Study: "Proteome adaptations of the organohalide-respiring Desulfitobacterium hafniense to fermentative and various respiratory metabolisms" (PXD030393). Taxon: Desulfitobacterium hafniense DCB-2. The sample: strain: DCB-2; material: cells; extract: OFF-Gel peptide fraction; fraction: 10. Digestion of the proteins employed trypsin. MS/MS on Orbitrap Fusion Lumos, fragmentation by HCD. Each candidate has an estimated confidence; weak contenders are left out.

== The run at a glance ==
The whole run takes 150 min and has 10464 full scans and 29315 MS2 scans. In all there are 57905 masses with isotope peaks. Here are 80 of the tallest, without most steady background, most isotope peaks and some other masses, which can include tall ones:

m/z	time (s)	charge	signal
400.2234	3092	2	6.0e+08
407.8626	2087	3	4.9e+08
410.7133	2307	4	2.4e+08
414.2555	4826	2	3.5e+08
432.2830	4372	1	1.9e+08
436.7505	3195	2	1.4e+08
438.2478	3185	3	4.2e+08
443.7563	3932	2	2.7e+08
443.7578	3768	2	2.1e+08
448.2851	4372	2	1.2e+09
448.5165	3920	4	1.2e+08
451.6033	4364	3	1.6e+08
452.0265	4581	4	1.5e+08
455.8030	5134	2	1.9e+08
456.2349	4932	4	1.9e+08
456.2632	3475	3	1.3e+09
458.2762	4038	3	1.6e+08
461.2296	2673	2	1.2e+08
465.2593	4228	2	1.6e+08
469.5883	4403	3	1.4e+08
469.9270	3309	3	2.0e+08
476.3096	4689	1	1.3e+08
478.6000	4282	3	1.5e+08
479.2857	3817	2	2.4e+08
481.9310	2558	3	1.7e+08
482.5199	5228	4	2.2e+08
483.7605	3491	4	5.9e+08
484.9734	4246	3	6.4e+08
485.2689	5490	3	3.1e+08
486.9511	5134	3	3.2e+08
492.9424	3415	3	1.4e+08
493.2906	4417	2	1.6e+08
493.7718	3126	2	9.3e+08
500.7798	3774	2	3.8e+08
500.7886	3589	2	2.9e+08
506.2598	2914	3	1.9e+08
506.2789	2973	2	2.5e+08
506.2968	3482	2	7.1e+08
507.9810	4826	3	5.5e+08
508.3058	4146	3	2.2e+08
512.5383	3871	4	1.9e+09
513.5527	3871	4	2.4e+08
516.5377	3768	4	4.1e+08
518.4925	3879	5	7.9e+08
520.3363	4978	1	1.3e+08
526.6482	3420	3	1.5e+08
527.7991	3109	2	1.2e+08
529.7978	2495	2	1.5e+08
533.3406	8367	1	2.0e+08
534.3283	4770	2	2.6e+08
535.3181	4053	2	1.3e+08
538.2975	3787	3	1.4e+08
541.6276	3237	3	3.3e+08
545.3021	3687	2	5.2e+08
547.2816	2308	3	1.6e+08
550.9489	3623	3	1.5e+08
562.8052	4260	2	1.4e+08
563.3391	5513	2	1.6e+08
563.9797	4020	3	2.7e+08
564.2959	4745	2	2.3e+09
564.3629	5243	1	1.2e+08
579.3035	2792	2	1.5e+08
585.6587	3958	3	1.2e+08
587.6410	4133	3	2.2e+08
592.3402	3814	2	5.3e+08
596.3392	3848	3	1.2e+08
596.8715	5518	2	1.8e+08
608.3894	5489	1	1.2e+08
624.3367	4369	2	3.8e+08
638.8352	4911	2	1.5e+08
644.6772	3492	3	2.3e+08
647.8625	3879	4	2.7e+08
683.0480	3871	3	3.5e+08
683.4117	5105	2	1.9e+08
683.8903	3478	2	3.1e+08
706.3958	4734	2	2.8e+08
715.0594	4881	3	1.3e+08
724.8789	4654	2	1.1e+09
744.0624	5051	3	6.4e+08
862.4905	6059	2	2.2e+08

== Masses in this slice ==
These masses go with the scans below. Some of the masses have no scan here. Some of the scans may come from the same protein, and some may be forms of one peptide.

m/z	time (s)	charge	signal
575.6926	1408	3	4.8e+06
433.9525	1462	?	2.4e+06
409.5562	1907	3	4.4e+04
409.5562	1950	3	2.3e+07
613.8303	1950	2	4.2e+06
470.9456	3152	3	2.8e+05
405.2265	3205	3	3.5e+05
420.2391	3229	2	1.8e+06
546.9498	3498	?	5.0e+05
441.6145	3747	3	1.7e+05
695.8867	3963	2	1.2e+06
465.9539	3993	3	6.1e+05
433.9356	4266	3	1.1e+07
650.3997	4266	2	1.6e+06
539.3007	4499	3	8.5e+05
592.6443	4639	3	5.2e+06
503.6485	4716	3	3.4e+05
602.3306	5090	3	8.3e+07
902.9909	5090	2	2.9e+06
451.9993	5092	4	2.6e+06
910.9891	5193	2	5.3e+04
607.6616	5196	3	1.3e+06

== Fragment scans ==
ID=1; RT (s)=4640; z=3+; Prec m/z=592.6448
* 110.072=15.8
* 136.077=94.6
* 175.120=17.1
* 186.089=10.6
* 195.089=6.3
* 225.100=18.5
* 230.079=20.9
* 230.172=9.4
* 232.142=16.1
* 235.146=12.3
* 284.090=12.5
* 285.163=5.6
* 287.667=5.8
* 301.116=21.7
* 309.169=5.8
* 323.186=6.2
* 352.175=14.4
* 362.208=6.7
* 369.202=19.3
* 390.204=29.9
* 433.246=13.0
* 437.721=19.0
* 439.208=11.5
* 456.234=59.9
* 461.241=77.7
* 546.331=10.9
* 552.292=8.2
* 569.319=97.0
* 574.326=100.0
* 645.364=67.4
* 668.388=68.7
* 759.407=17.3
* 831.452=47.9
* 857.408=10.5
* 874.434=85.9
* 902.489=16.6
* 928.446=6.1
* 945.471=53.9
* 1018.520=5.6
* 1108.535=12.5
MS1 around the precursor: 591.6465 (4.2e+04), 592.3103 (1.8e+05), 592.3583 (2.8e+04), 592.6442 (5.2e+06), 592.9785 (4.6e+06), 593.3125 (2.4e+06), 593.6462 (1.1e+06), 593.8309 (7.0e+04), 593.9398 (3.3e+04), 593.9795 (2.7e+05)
Sequence: [TMT6plex]-C[Carbamidomethyl]ALANDAYVLSHGR, 99%
Peak assignments:
  110.07 Imm-H
  136.08 Imm-Y
  175.12 y1
  186.09 int(AN)
  195.09 int(HG)
  225.10 int(SH)
  230.08 int(ND)
  230.17 whole tag
  232.14 y2
  285.16 y5(2+)
  301.12 int(AND)
  352.18 y3-NH3
  362.21 a1
  369.20 y3
  390.20 b1
  433.25 a2
  439.21 y4-NH3
  456.23 y4
  461.24 b2
  546.33 a3
  552.29 y5-NH3
  569.32 y5
  574.33 b3
  645.36 b4
  668.39 y6
  759.41 b5
  831.45 y7
  857.41 b6-NH3
  874.43 b6
  902.49 y8
  928.45 b7-NH3
  945.47 b7
  1108.54 b8

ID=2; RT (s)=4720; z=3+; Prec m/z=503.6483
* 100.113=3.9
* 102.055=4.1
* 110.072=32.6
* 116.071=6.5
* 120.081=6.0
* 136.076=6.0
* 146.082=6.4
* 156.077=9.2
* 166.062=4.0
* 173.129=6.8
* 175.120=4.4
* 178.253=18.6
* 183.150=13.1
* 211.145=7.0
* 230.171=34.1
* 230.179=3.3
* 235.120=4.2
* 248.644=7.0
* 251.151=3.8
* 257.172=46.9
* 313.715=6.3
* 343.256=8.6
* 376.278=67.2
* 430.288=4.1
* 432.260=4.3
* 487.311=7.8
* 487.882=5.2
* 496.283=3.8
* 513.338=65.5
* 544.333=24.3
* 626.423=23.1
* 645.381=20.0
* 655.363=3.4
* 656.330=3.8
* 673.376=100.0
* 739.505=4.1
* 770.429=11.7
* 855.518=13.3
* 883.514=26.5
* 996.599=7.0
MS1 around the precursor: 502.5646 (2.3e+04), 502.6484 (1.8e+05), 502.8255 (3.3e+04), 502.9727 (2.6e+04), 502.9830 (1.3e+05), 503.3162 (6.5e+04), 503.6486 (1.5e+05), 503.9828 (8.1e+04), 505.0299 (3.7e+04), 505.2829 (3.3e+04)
Sequence: [TMT6plex]-LSGGEPLLHK[TMT6plex], 99%
Peak assignments:
  102.06 Imm-E
  110.07 Imm-H
  183.15 int(PL-CO)
  211.15 int(PL)
  230.17 whole tag
  251.15 int(LH)
  257.17 y2(2+)
  313.72 y3(2+)
  343.26 b1
  376.28 y1
  430.29 b2
  487.31 b3
  513.34 y2
  544.33 b4
  626.42 y3
  645.38 a5
  655.36 b5-H2O
  673.38 b5
  739.51 y4
  770.43 b6
  855.52 a7
  883.51 b7
  996.60 b8

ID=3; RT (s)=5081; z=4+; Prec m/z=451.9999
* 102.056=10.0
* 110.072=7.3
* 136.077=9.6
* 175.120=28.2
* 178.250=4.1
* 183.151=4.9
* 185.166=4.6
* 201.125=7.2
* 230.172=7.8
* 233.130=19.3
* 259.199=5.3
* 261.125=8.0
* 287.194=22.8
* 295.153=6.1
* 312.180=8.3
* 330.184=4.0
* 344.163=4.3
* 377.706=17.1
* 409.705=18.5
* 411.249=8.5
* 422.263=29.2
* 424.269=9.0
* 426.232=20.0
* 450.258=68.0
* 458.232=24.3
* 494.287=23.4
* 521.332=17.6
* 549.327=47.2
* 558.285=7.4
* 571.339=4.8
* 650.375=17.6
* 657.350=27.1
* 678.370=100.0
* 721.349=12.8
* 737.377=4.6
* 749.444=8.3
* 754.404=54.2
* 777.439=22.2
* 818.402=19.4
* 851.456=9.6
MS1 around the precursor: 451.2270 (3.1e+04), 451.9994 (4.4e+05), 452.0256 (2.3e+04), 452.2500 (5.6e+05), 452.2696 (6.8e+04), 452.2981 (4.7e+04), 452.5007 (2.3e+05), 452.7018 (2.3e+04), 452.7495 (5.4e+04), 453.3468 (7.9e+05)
Sequence: [TMT6plex]-GYVEVLPPYM[Oxidation]VHR, 99%
Peak assignments:
  102.06 Imm-E
  110.07 Imm-H
  136.08 Imm-Y
  175.12 y1
  230.17 whole tag
  233.13 int(PY-CO)
  259.20 a1
  261.13 int(PY)
  287.19 b1
  295.15 y2-NH3
  312.18 y2
  377.71 y6-CH4SO(2+)
  409.71 y6(2+)
  411.25 y3
  422.26 a2
  426.23 y7-CH4SO(2+)
  450.26 b2
  458.23 y7(2+)
  494.29 y4-CH4SO
  521.33 a3
  549.33 b3
  558.29 y4
  650.38 a4
  657.35 y5-CH4SO
  678.37 b4
  721.35 y5
  749.44 a5
  754.40 y6-CH4SO
  777.44 b5
  818.40 y6
  851.46 y7-CH4SO

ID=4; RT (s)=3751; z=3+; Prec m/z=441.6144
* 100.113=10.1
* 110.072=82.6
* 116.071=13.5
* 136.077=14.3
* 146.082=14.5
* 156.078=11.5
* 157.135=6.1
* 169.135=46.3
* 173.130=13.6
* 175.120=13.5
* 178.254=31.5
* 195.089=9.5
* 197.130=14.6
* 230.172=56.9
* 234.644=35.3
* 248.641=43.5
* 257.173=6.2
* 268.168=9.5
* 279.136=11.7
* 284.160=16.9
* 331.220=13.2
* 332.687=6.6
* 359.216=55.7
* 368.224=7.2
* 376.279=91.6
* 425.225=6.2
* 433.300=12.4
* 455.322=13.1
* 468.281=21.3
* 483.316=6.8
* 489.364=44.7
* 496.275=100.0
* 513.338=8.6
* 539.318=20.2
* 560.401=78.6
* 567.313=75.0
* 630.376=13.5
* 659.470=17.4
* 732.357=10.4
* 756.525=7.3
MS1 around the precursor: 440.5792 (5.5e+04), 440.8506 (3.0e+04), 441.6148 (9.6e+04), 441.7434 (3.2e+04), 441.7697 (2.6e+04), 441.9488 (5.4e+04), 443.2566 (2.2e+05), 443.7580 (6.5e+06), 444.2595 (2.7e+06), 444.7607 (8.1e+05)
Sequence: [TMT6plex]-EHAPVAIK[TMT6plex], 99%
Peak assignments:
  110.07 Imm-H
  169.14 int(PV-CO)
  197.13 int(PV)
  230.17 whole tag
  248.64 b2(2+)
  268.17 int(APV)
  284.16 b3(2+)
  331.22 a1
  332.69 b4(2+)
  359.22 b1
  376.28 y1
  468.28 a2
  489.36 y2
  496.28 b2
  539.32 a3
  560.40 y3
  567.31 b3
  659.47 y4
  756.53 y5

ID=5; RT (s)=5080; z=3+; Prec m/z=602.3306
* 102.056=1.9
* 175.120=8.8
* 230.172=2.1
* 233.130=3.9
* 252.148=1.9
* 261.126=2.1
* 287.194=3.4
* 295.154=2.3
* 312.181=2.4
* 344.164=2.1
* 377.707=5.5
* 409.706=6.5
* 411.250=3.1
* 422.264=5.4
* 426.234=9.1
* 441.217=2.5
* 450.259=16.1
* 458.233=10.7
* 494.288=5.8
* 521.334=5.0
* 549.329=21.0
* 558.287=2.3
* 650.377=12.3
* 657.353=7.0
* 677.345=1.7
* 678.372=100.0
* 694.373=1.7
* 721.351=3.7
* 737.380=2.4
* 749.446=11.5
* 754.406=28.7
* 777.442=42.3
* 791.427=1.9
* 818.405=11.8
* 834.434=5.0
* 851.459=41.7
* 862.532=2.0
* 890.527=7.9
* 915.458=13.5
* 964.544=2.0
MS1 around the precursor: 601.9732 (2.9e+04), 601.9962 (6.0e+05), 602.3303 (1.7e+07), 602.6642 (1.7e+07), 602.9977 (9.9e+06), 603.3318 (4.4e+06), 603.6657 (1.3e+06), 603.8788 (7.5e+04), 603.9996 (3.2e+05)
The same neutral mass as scan 3, in a different charge state and at about the same time. Shared peaks include scan 3's y1, y2, y3, y4, y5, y6, y6(2+) and y7(2+).
Sequence: [TMT6plex]-GYVEVLPPYM[Oxidation]VHR, 99%
Peak assignments:
  102.06 Imm-E
  175.12 y1
  230.17 whole tag
  233.13 int(PY-CO)
  261.13 int(PY)
  287.19 b1
  295.15 y2-NH3
  312.18 y2
  377.71 y6-CH4SO(2+)
  409.71 y6(2+)
  411.25 y3
  422.26 a2
  426.23 y7-CH4SO(2+)
  450.26 b2
  458.23 y7(2+)
  494.29 y4-CH4SO
  521.33 a3
  549.33 b3
  558.29 y4
  650.38 a4
  657.35 y5-CH4SO
  678.37 b4
  721.35 y5
  749.45 a5
  754.41 y6-CH4SO
  777.44 b5
  818.41 y6
  851.46 y7-CH4SO
  862.53 a6
  890.53 b6
  915.46 y7
  964.54 y8-CH4SO

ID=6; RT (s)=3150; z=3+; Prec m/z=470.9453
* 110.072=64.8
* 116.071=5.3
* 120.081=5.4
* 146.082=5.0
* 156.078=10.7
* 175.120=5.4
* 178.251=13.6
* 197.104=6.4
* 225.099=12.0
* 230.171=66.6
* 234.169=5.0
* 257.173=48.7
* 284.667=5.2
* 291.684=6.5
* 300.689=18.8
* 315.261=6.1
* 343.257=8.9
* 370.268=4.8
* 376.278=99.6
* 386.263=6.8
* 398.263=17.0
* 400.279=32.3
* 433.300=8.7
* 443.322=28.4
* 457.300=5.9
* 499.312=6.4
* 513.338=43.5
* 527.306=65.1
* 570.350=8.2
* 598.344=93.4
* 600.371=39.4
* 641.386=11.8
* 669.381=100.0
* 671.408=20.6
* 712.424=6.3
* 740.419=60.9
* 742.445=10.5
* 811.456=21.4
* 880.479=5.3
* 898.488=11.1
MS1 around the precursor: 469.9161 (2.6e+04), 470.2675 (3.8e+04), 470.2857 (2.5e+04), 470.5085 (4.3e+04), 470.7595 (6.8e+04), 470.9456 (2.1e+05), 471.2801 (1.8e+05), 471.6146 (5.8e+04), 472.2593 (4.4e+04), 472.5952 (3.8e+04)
Sequence: [TMT6plex]-PAEAAAASHK[TMT6plex], 99%
Peak assignments:
  110.07 Imm-H
  197.10 int(SH-CO)
  225.10 int(SH)
  230.17 whole tag
  257.17 y2(2+)
  291.68 y3-H2O(2+)
  300.69 y3(2+)
  370.27 a2
  376.28 y1
  398.26 b2
  499.31 a3
  513.34 y2
  527.31 b3
  570.35 a4
  598.34 b4
  600.37 y3
  641.39 a5
  669.38 b5
  671.41 y4
  712.42 a6
  740.42 b6
  742.45 y5
  811.46 b7
  880.48 b8-H2O
  898.49 b8

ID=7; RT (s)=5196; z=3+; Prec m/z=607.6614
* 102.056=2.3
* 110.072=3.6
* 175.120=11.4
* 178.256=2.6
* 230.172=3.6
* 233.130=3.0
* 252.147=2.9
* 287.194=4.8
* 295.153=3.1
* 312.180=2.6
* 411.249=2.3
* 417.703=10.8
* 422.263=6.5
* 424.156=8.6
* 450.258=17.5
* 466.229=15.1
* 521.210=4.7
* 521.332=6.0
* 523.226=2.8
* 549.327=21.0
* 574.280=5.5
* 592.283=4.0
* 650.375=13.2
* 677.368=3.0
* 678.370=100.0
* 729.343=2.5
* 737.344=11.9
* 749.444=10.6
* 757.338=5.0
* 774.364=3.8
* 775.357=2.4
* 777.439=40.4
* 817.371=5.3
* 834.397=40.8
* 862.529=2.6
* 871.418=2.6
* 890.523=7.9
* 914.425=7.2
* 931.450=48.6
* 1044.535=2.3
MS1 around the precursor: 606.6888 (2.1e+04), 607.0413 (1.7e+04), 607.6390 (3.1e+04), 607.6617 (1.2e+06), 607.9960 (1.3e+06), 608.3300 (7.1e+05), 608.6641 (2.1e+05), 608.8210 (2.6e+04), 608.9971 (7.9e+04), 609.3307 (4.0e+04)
Compared with scan 3, this peptide measures about 15.99 Da heavier. Recurring here: that scan's b1, b2, b3, b4, b5, y1, y2 and y3. Moved by the same mass, divided by the ion's charge: that scan's y4 to 574.28, y5 to 737.34, y6 to 834.40, y6(2+) to 417.70, y7(2+) to 466.23.
Sequence: [TMT6plex]-GYVEVLPPYM[Dioxidation]VHR, 90%
Peak assignments:
  102.06 Imm-E
  110.07 Imm-H
  175.12 y1
  230.17 whole tag
  287.19 b1
  295.15 y2-NH3
  312.18 y2
  411.25 y3
  417.70 y6(2+)
  422.26 a2
  424.16 int(PYM[Dioxidation])
  450.26 b2
  466.23 y7(2+)
  521.21 int(PPYM[Dioxidation])
  521.33 a3
  523.23 int(PYM[Dioxidation]V)
  549.33 b3
  574.28 y4
  650.38 a4
  678.37 b4
  737.34 y5
  749.44 a5
  757.34 int(PPYM[Dioxidation]VH)
  777.44 b5
  817.37 y6-NH3
  834.40 y6
  862.53 a6
  890.52 b6
  914.43 y7-NH3
  931.45 y7
  1044.54 y8

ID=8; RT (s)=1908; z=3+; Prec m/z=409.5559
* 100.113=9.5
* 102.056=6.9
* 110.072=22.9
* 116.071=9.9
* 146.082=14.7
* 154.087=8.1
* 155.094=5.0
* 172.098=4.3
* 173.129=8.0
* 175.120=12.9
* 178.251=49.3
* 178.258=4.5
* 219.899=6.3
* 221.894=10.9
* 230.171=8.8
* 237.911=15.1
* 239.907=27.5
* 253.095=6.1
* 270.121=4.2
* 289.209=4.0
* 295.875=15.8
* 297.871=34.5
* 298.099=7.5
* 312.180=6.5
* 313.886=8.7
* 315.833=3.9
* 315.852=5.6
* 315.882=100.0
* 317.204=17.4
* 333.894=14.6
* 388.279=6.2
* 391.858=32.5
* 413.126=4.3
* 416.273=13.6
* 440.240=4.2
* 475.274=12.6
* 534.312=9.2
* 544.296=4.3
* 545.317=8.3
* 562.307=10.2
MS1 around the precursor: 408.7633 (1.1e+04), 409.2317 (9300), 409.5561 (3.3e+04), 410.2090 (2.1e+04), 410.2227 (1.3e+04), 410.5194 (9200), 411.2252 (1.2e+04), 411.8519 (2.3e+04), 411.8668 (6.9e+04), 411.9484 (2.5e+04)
Sequence: [TMT6plex]-SVENQQHR, 99%
Peak assignments:
  102.06 Imm-E
  110.07 Imm-H
  175.12 y1
  230.17 whole tag
  289.21 a1
  312.18 y2
  317.20 b1
  388.28 a2
  416.27 b2
  440.24 y3
  545.32 b3

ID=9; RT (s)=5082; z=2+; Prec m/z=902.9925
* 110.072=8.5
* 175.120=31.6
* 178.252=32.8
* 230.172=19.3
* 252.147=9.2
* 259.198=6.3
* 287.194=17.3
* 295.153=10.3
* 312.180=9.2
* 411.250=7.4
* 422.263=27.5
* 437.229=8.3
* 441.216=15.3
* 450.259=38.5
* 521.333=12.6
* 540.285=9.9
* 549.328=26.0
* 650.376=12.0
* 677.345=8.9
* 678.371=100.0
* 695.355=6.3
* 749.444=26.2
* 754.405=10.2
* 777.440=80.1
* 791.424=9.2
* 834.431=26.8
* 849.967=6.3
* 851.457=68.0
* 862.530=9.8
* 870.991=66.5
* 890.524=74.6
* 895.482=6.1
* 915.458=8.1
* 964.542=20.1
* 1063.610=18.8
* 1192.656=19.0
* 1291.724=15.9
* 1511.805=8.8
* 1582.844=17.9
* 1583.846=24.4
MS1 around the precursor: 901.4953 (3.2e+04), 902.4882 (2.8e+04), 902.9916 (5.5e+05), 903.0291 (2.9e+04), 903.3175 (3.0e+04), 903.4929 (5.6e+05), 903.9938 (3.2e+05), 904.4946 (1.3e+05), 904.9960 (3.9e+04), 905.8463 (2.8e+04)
Same neutral mass as scan 3, in a different charge state and at about the same time. Shared peaks include that scan's b1, b2, b3, b4, b5, y1, y2 and y3.
Sequence: [TMT6plex]-GYVEVLPPYM[Oxidation]VHR, 99%
Peak assignments:
  110.07 Imm-H
  175.12 y1
  230.17 whole tag
  259.20 a1
  287.19 b1
  295.15 y2-NH3
  312.18 y2
  411.25 y3
  422.26 a2
  450.26 b2
  521.33 a3
  549.33 b3
  650.38 a4
  678.37 b4
  749.44 a5
  754.41 y6-CH4SO
  777.44 b5
  851.46 y7-CH4SO
  862.53 a6
  870.99 parent-CH4SO(2+)
  890.52 b6
  915.46 y7
  964.54 y8-CH4SO
  1063.61 y9-CH4SO
  1192.66 y10-CH4SO
  1291.72 y11-CH4SO

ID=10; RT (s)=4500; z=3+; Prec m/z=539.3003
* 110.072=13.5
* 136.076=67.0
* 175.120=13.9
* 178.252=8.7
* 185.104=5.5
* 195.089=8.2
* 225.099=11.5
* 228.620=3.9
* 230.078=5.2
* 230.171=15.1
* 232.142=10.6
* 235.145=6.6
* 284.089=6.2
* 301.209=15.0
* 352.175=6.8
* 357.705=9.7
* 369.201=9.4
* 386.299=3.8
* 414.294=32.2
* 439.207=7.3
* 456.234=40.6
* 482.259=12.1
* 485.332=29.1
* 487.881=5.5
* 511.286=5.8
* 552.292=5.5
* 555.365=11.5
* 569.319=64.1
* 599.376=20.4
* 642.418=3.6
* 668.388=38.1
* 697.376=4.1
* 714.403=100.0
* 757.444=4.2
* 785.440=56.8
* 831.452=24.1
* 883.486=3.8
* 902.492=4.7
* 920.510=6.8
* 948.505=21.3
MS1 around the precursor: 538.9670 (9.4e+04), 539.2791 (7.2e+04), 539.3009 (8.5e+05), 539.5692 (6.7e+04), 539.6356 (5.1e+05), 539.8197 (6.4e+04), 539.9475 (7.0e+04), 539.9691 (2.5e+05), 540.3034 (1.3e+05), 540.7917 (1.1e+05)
Relative to scan 1, this peptide measures about 160.03 Da lighter. Shared peaks include scan 1's y1, y2, y3, y4, y5, y6, y7 and y8. Shifted by that mass: scan 1's b2 to 301.21 (b1 here), b3 to 414.29 (b2 here), b4 to 485.33 (b3 here), b5 to 599.38 (b4 here), b6 to 714.40 (b5 here).
Sequence: [TMT6plex]-ALANDAYVLSHGR, 99%
Peak assignments:
  110.07 Imm-H
  136.08 Imm-Y
  175.12 y1
  185.10 y3(2+)
  195.09 int(HG)
  225.10 int(SH)
  228.62 y4(2+)
  230.08 int(ND)
  230.17 whole tag
  232.14 y2
  301.21 b1
  352.18 y3-NH3
  369.20 y3
  386.30 a2
  414.29 b2
  439.21 y4-NH3
  456.23 y4
  485.33 b3
  552.29 y5-NH3
  569.32 y5
  599.38 b4
  668.39 y6
  697.38 b5-NH3
  714.40 b5
  757.44 a6
  785.44 b6
  831.45 y7
  902.49 y8
  920.51 a7
  948.51 b7

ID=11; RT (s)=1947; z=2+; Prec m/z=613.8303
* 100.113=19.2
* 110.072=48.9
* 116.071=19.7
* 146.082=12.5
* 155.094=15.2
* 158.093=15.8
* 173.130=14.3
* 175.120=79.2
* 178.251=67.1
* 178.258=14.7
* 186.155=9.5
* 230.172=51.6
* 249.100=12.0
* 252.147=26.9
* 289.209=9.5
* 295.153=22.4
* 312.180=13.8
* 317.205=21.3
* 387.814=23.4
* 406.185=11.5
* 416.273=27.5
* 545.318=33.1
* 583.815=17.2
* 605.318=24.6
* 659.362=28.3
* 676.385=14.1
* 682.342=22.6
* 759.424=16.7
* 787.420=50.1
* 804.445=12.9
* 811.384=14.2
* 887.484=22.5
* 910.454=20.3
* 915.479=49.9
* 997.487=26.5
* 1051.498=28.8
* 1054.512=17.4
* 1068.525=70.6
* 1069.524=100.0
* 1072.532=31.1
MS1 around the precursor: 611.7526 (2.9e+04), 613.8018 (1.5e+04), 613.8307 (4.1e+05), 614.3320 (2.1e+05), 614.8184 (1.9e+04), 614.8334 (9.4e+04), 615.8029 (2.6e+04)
Same neutral mass as scan 8, in a different charge state. The peaks in common include that scan's b1, b2, b3, y1 and y2.
Sequence: [TMT6plex]-SVENQQHR, 99%
Peak assignments:
  110.07 Imm-H
  158.09 y1-NH3
  175.12 y1
  230.17 whole tag
  289.21 a1
  295.15 y2-NH3
  312.18 y2
  317.21 b1
  416.27 b2
  545.32 b3
  605.32 parent-NH3(2+)
  659.36 b4
  682.34 y5
  759.42 a5
  787.42 b5
  811.38 y6
  887.48 a6
  910.45 y7
  915.48 b6

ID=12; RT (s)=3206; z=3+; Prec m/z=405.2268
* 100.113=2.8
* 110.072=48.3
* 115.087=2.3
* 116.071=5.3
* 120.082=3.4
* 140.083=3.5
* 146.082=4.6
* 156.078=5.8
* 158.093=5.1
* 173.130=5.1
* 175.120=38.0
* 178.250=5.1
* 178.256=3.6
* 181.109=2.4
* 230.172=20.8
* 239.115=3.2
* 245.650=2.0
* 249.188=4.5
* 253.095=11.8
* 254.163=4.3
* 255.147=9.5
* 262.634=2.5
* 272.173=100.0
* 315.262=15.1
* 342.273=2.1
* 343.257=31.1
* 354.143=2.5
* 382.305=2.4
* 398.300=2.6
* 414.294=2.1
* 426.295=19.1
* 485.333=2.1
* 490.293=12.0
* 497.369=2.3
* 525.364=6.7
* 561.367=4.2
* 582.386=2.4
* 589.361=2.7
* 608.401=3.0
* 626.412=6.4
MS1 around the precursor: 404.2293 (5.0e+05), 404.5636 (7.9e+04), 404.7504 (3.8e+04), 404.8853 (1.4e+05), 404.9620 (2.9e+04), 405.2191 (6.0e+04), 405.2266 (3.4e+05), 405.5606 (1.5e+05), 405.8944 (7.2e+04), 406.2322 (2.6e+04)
Sequence: [TMT6plex]-IM[Oxidation]VTHDPR, 99%
Peak assignments:
  110.07 Imm-H
  158.09 y1-NH3
  175.12 y1
  230.17 whole tag
  239.12 int(TH)
  253.10 int(HD)
  254.16 y2-H2O
  255.15 y2-NH3
  262.63 y4(2+)
  272.17 y2
  315.26 a1
  343.26 b1
  354.14 int(THD)
  426.30 b2-CH4SO
  490.29 b2
  525.36 b3-CH4SO
  561.37 a3
  589.36 b3
  626.41 b4-CH4SO

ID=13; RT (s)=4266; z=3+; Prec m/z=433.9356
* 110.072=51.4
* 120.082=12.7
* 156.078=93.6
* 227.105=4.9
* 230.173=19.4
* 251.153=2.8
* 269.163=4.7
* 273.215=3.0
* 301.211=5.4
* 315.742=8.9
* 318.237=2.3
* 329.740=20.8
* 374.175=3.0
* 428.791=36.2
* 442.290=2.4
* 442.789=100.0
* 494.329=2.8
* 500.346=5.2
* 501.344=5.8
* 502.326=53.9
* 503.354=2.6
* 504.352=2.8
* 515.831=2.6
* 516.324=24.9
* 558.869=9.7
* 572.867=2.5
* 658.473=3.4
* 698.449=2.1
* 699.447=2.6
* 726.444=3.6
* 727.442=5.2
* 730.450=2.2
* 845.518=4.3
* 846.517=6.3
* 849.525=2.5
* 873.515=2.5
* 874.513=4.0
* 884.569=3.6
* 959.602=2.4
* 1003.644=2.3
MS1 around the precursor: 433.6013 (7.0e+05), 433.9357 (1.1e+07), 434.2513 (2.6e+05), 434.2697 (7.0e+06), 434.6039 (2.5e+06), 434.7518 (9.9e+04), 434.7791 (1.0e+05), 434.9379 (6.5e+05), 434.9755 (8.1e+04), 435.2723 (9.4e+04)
Sequence: [TMT6plex]-AK[TMT6plex]PEFLH, 95%
Peak assignments:
  110.07 Imm-H
  120.08 Imm-F
  156.08 y1
  227.11 int(PE)
  230.17 whole tag
  251.15 y2-H2O
  269.16 y2
  273.22 a1
  301.21 b1
  329.74 b2(2+)
  374.18 int(PEF)
  442.79 b4(2+)
  516.32 b5(2+)
  572.87 b6(2+)
  658.47 b2
  884.57 b4

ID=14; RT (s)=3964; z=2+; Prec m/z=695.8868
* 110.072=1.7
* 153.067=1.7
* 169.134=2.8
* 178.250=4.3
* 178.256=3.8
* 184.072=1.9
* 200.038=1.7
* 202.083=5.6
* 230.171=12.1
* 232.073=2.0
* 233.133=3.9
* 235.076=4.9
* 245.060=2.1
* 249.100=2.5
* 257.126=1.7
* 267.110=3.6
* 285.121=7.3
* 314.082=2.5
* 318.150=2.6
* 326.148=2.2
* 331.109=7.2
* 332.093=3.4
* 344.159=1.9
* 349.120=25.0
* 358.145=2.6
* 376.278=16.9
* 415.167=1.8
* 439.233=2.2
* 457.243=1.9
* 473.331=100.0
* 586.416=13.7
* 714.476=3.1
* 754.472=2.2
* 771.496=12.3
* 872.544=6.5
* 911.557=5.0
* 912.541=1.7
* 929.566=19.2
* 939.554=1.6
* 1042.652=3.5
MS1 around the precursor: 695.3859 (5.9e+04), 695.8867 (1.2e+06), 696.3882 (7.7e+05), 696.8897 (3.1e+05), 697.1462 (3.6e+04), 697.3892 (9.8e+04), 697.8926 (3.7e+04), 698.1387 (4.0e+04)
Sequence: NSM[Oxidation]IGTGQLPK[TMT6plex], 99%
Peak assignments:
  184.07 b2-H2O
  202.08 b2
  230.17 whole tag
  235.08 int(SM[Oxidation])
  285.12 b3-CH4SO
  318.15 int(M[Oxidation]IG)
  331.11 b3-H2O
  332.09 b3-NH3
  344.16 int(GTGQ)
  349.12 b3
  376.28 y1
  473.33 y2
  586.42 y3
  714.48 y4
  754.47 y5-NH3
  771.50 y5
  872.54 y6
  911.56 y7-H2O
  912.54 y7-NH3
  929.57 y7
  1042.65 y8

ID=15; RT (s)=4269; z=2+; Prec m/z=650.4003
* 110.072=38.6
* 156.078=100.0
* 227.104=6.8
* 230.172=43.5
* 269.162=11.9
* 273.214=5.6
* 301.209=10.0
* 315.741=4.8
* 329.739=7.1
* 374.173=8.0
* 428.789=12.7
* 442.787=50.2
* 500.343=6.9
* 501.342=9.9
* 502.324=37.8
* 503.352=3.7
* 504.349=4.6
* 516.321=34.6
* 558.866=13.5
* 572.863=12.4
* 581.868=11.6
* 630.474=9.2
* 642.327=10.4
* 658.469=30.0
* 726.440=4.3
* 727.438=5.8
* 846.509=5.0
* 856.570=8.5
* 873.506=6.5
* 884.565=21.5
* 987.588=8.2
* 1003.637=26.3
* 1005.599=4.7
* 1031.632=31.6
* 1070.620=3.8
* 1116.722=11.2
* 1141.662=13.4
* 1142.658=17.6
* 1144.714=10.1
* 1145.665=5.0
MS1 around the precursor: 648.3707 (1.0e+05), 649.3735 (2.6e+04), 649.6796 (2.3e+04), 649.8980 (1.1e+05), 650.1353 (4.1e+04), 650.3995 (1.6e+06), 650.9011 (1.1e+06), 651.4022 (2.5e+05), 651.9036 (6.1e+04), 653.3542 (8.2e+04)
Same neutral mass as scan 13, in a different charge state and at about the same time. Shared peaks include that scan's b1, b2, b4, b4(2+), b5(2+), b6(2+), y1 and y2.
Sequence: [TMT6plex]-AK[TMT6plex]PEFLH, 95%
Peak assignments:
  110.07 Imm-H
  156.08 y1
  227.10 int(PE)
  230.17 whole tag
  269.16 y2
  273.21 a1
  301.21 b1
  374.17 int(PEF)
  442.79 b4(2+)
  516.32 b5(2+)
  572.86 b6(2+)
  630.47 a2
  642.33 y5
  658.47 b2
  856.57 a4
  884.57 b4
  1003.64 a5
  1031.63 b5
  1116.72 a6
  1144.71 b6

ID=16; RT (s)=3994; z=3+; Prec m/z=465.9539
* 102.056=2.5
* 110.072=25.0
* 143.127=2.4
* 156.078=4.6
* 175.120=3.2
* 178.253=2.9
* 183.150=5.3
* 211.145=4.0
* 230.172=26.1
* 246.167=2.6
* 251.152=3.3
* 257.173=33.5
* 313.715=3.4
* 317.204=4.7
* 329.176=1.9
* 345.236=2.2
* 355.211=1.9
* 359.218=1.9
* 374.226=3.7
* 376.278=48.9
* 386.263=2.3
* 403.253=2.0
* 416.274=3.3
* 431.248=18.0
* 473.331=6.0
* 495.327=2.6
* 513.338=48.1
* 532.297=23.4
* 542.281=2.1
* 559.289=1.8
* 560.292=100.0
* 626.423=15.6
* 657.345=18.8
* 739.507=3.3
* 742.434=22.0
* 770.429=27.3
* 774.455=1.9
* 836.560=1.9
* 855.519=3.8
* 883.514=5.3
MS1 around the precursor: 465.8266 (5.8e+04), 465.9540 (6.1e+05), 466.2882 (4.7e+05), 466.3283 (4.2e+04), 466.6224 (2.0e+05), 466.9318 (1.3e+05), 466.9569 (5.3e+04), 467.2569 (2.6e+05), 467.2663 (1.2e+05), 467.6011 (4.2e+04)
Compared with scan 2, this peptide measures about 113.08 Da lighter. Recurring here: scan 2's y1, y2, y2(2+), y3, y3(2+) and y4. Shifted by that mass: scan 2's b2 to 317.20 (b1 here), b3 to 374.23 (b2 here), b4 to 431.25 (b3 here), b5 to 560.29 (b4 here), b6 to 657.35 (b5 here).
Sequence: [TMT6plex]-SGGEPLLHK[TMT6plex], 99%
Peak assignments:
  102.06 Imm-E
  110.07 Imm-H
  183.15 int(PL-CO)
  211.15 int(PL)
  230.17 whole tag
  251.15 int(LH)
  257.17 y2(2+)
  313.72 y3(2+)
  317.20 b1
  374.23 b2
  376.28 y1
  403.25 a3
  431.25 b3
  495.33 y2-H2O
  513.34 y2
  532.30 a4
  542.28 b4-H2O
  560.29 b4
  626.42 y3
  657.35 b5
  739.51 y4
  742.43 a6
  770.43 b6
  836.56 y5
  855.52 a7
  883.51 b7

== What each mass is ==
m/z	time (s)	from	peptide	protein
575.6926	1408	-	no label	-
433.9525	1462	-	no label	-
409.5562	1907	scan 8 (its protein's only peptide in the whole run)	[TMT6plex]-SVENQQHR	Phospho-2-dehydro-3-deoxyheptonate aldolase (B8FUD1) (rests on one peptide)
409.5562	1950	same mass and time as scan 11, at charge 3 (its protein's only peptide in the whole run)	[TMT6plex]-SVENQQHR	Phospho-2-dehydro-3-deoxyheptonate aldolase (B8FUD1) (rests on one peptide)
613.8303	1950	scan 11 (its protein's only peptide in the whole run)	[TMT6plex]-SVENQQHR	Phospho-2-dehydro-3-deoxyheptonate aldolase (B8FUD1) (rests on one peptide)
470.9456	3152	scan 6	[TMT6plex]-PAEAAAASHK[TMT6plex]	ABC transporter related (B8FWR1)
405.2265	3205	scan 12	[TMT6plex]-IM[Oxidation]VTHDPR	ABC transporter related (B8FWR1)
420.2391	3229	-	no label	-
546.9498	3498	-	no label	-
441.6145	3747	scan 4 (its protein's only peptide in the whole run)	[TMT6plex]-EHAPVAIK[TMT6plex]	leuD (rests on one peptide)
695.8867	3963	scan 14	NSM[Oxidation]IGTGQLPK[TMT6plex]	serS
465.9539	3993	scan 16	[TMT6plex]-SGGEPLLHK[TMT6plex]	ABC transporter related (B8FVR6)
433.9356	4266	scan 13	[TMT6plex]-AK[TMT6plex]PEFLH	serS
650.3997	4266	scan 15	[TMT6plex]-AK[TMT6plex]PEFLH	serS
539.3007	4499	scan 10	[TMT6plex]-ALANDAYVLSHGR	ABC transporter related (B8FVR6)
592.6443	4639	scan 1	[TMT6plex]-C[Carbamidomethyl]ALANDAYVLSHGR	ABC transporter related (B8FVR6)
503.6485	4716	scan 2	[TMT6plex]-LSGGEPLLHK[TMT6plex]	ABC transporter related (B8FVR6)
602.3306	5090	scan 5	[TMT6plex]-GYVEVLPPYM[Oxidation]VHR	serS
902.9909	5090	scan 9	[TMT6plex]-GYVEVLPPYM[Oxidation]VHR	serS
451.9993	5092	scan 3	[TMT6plex]-GYVEVLPPYM[Oxidation]VHR	serS
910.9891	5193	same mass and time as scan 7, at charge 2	[TMT6plex]-GYVEVLPPYM[Dioxidation]VHR	serS
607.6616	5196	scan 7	[TMT6plex]-GYVEVLPPYM[Dioxidation]VHR	serS

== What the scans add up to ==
- Scans 1, 2, 10 and 16: 4 peptides of ABC transporter related (Dhaf_4465, B8FVR6). These scans cover residues 437-446 and 549-562 of its 649 residues.
- Scans 3, 5, 7, 9, 13, 14 and 15: 3 peptides of Serine--tRNA ligase (serS, B8FXX3). These scans cover residues 188-211 and 372-378 of its 421 residues.
- Scans 6 and 12: 2 peptides of ABC transporter related (Dhaf_4558, B8FWR1). These scans cover residues 103-112 and 190-197 of its 222 residues.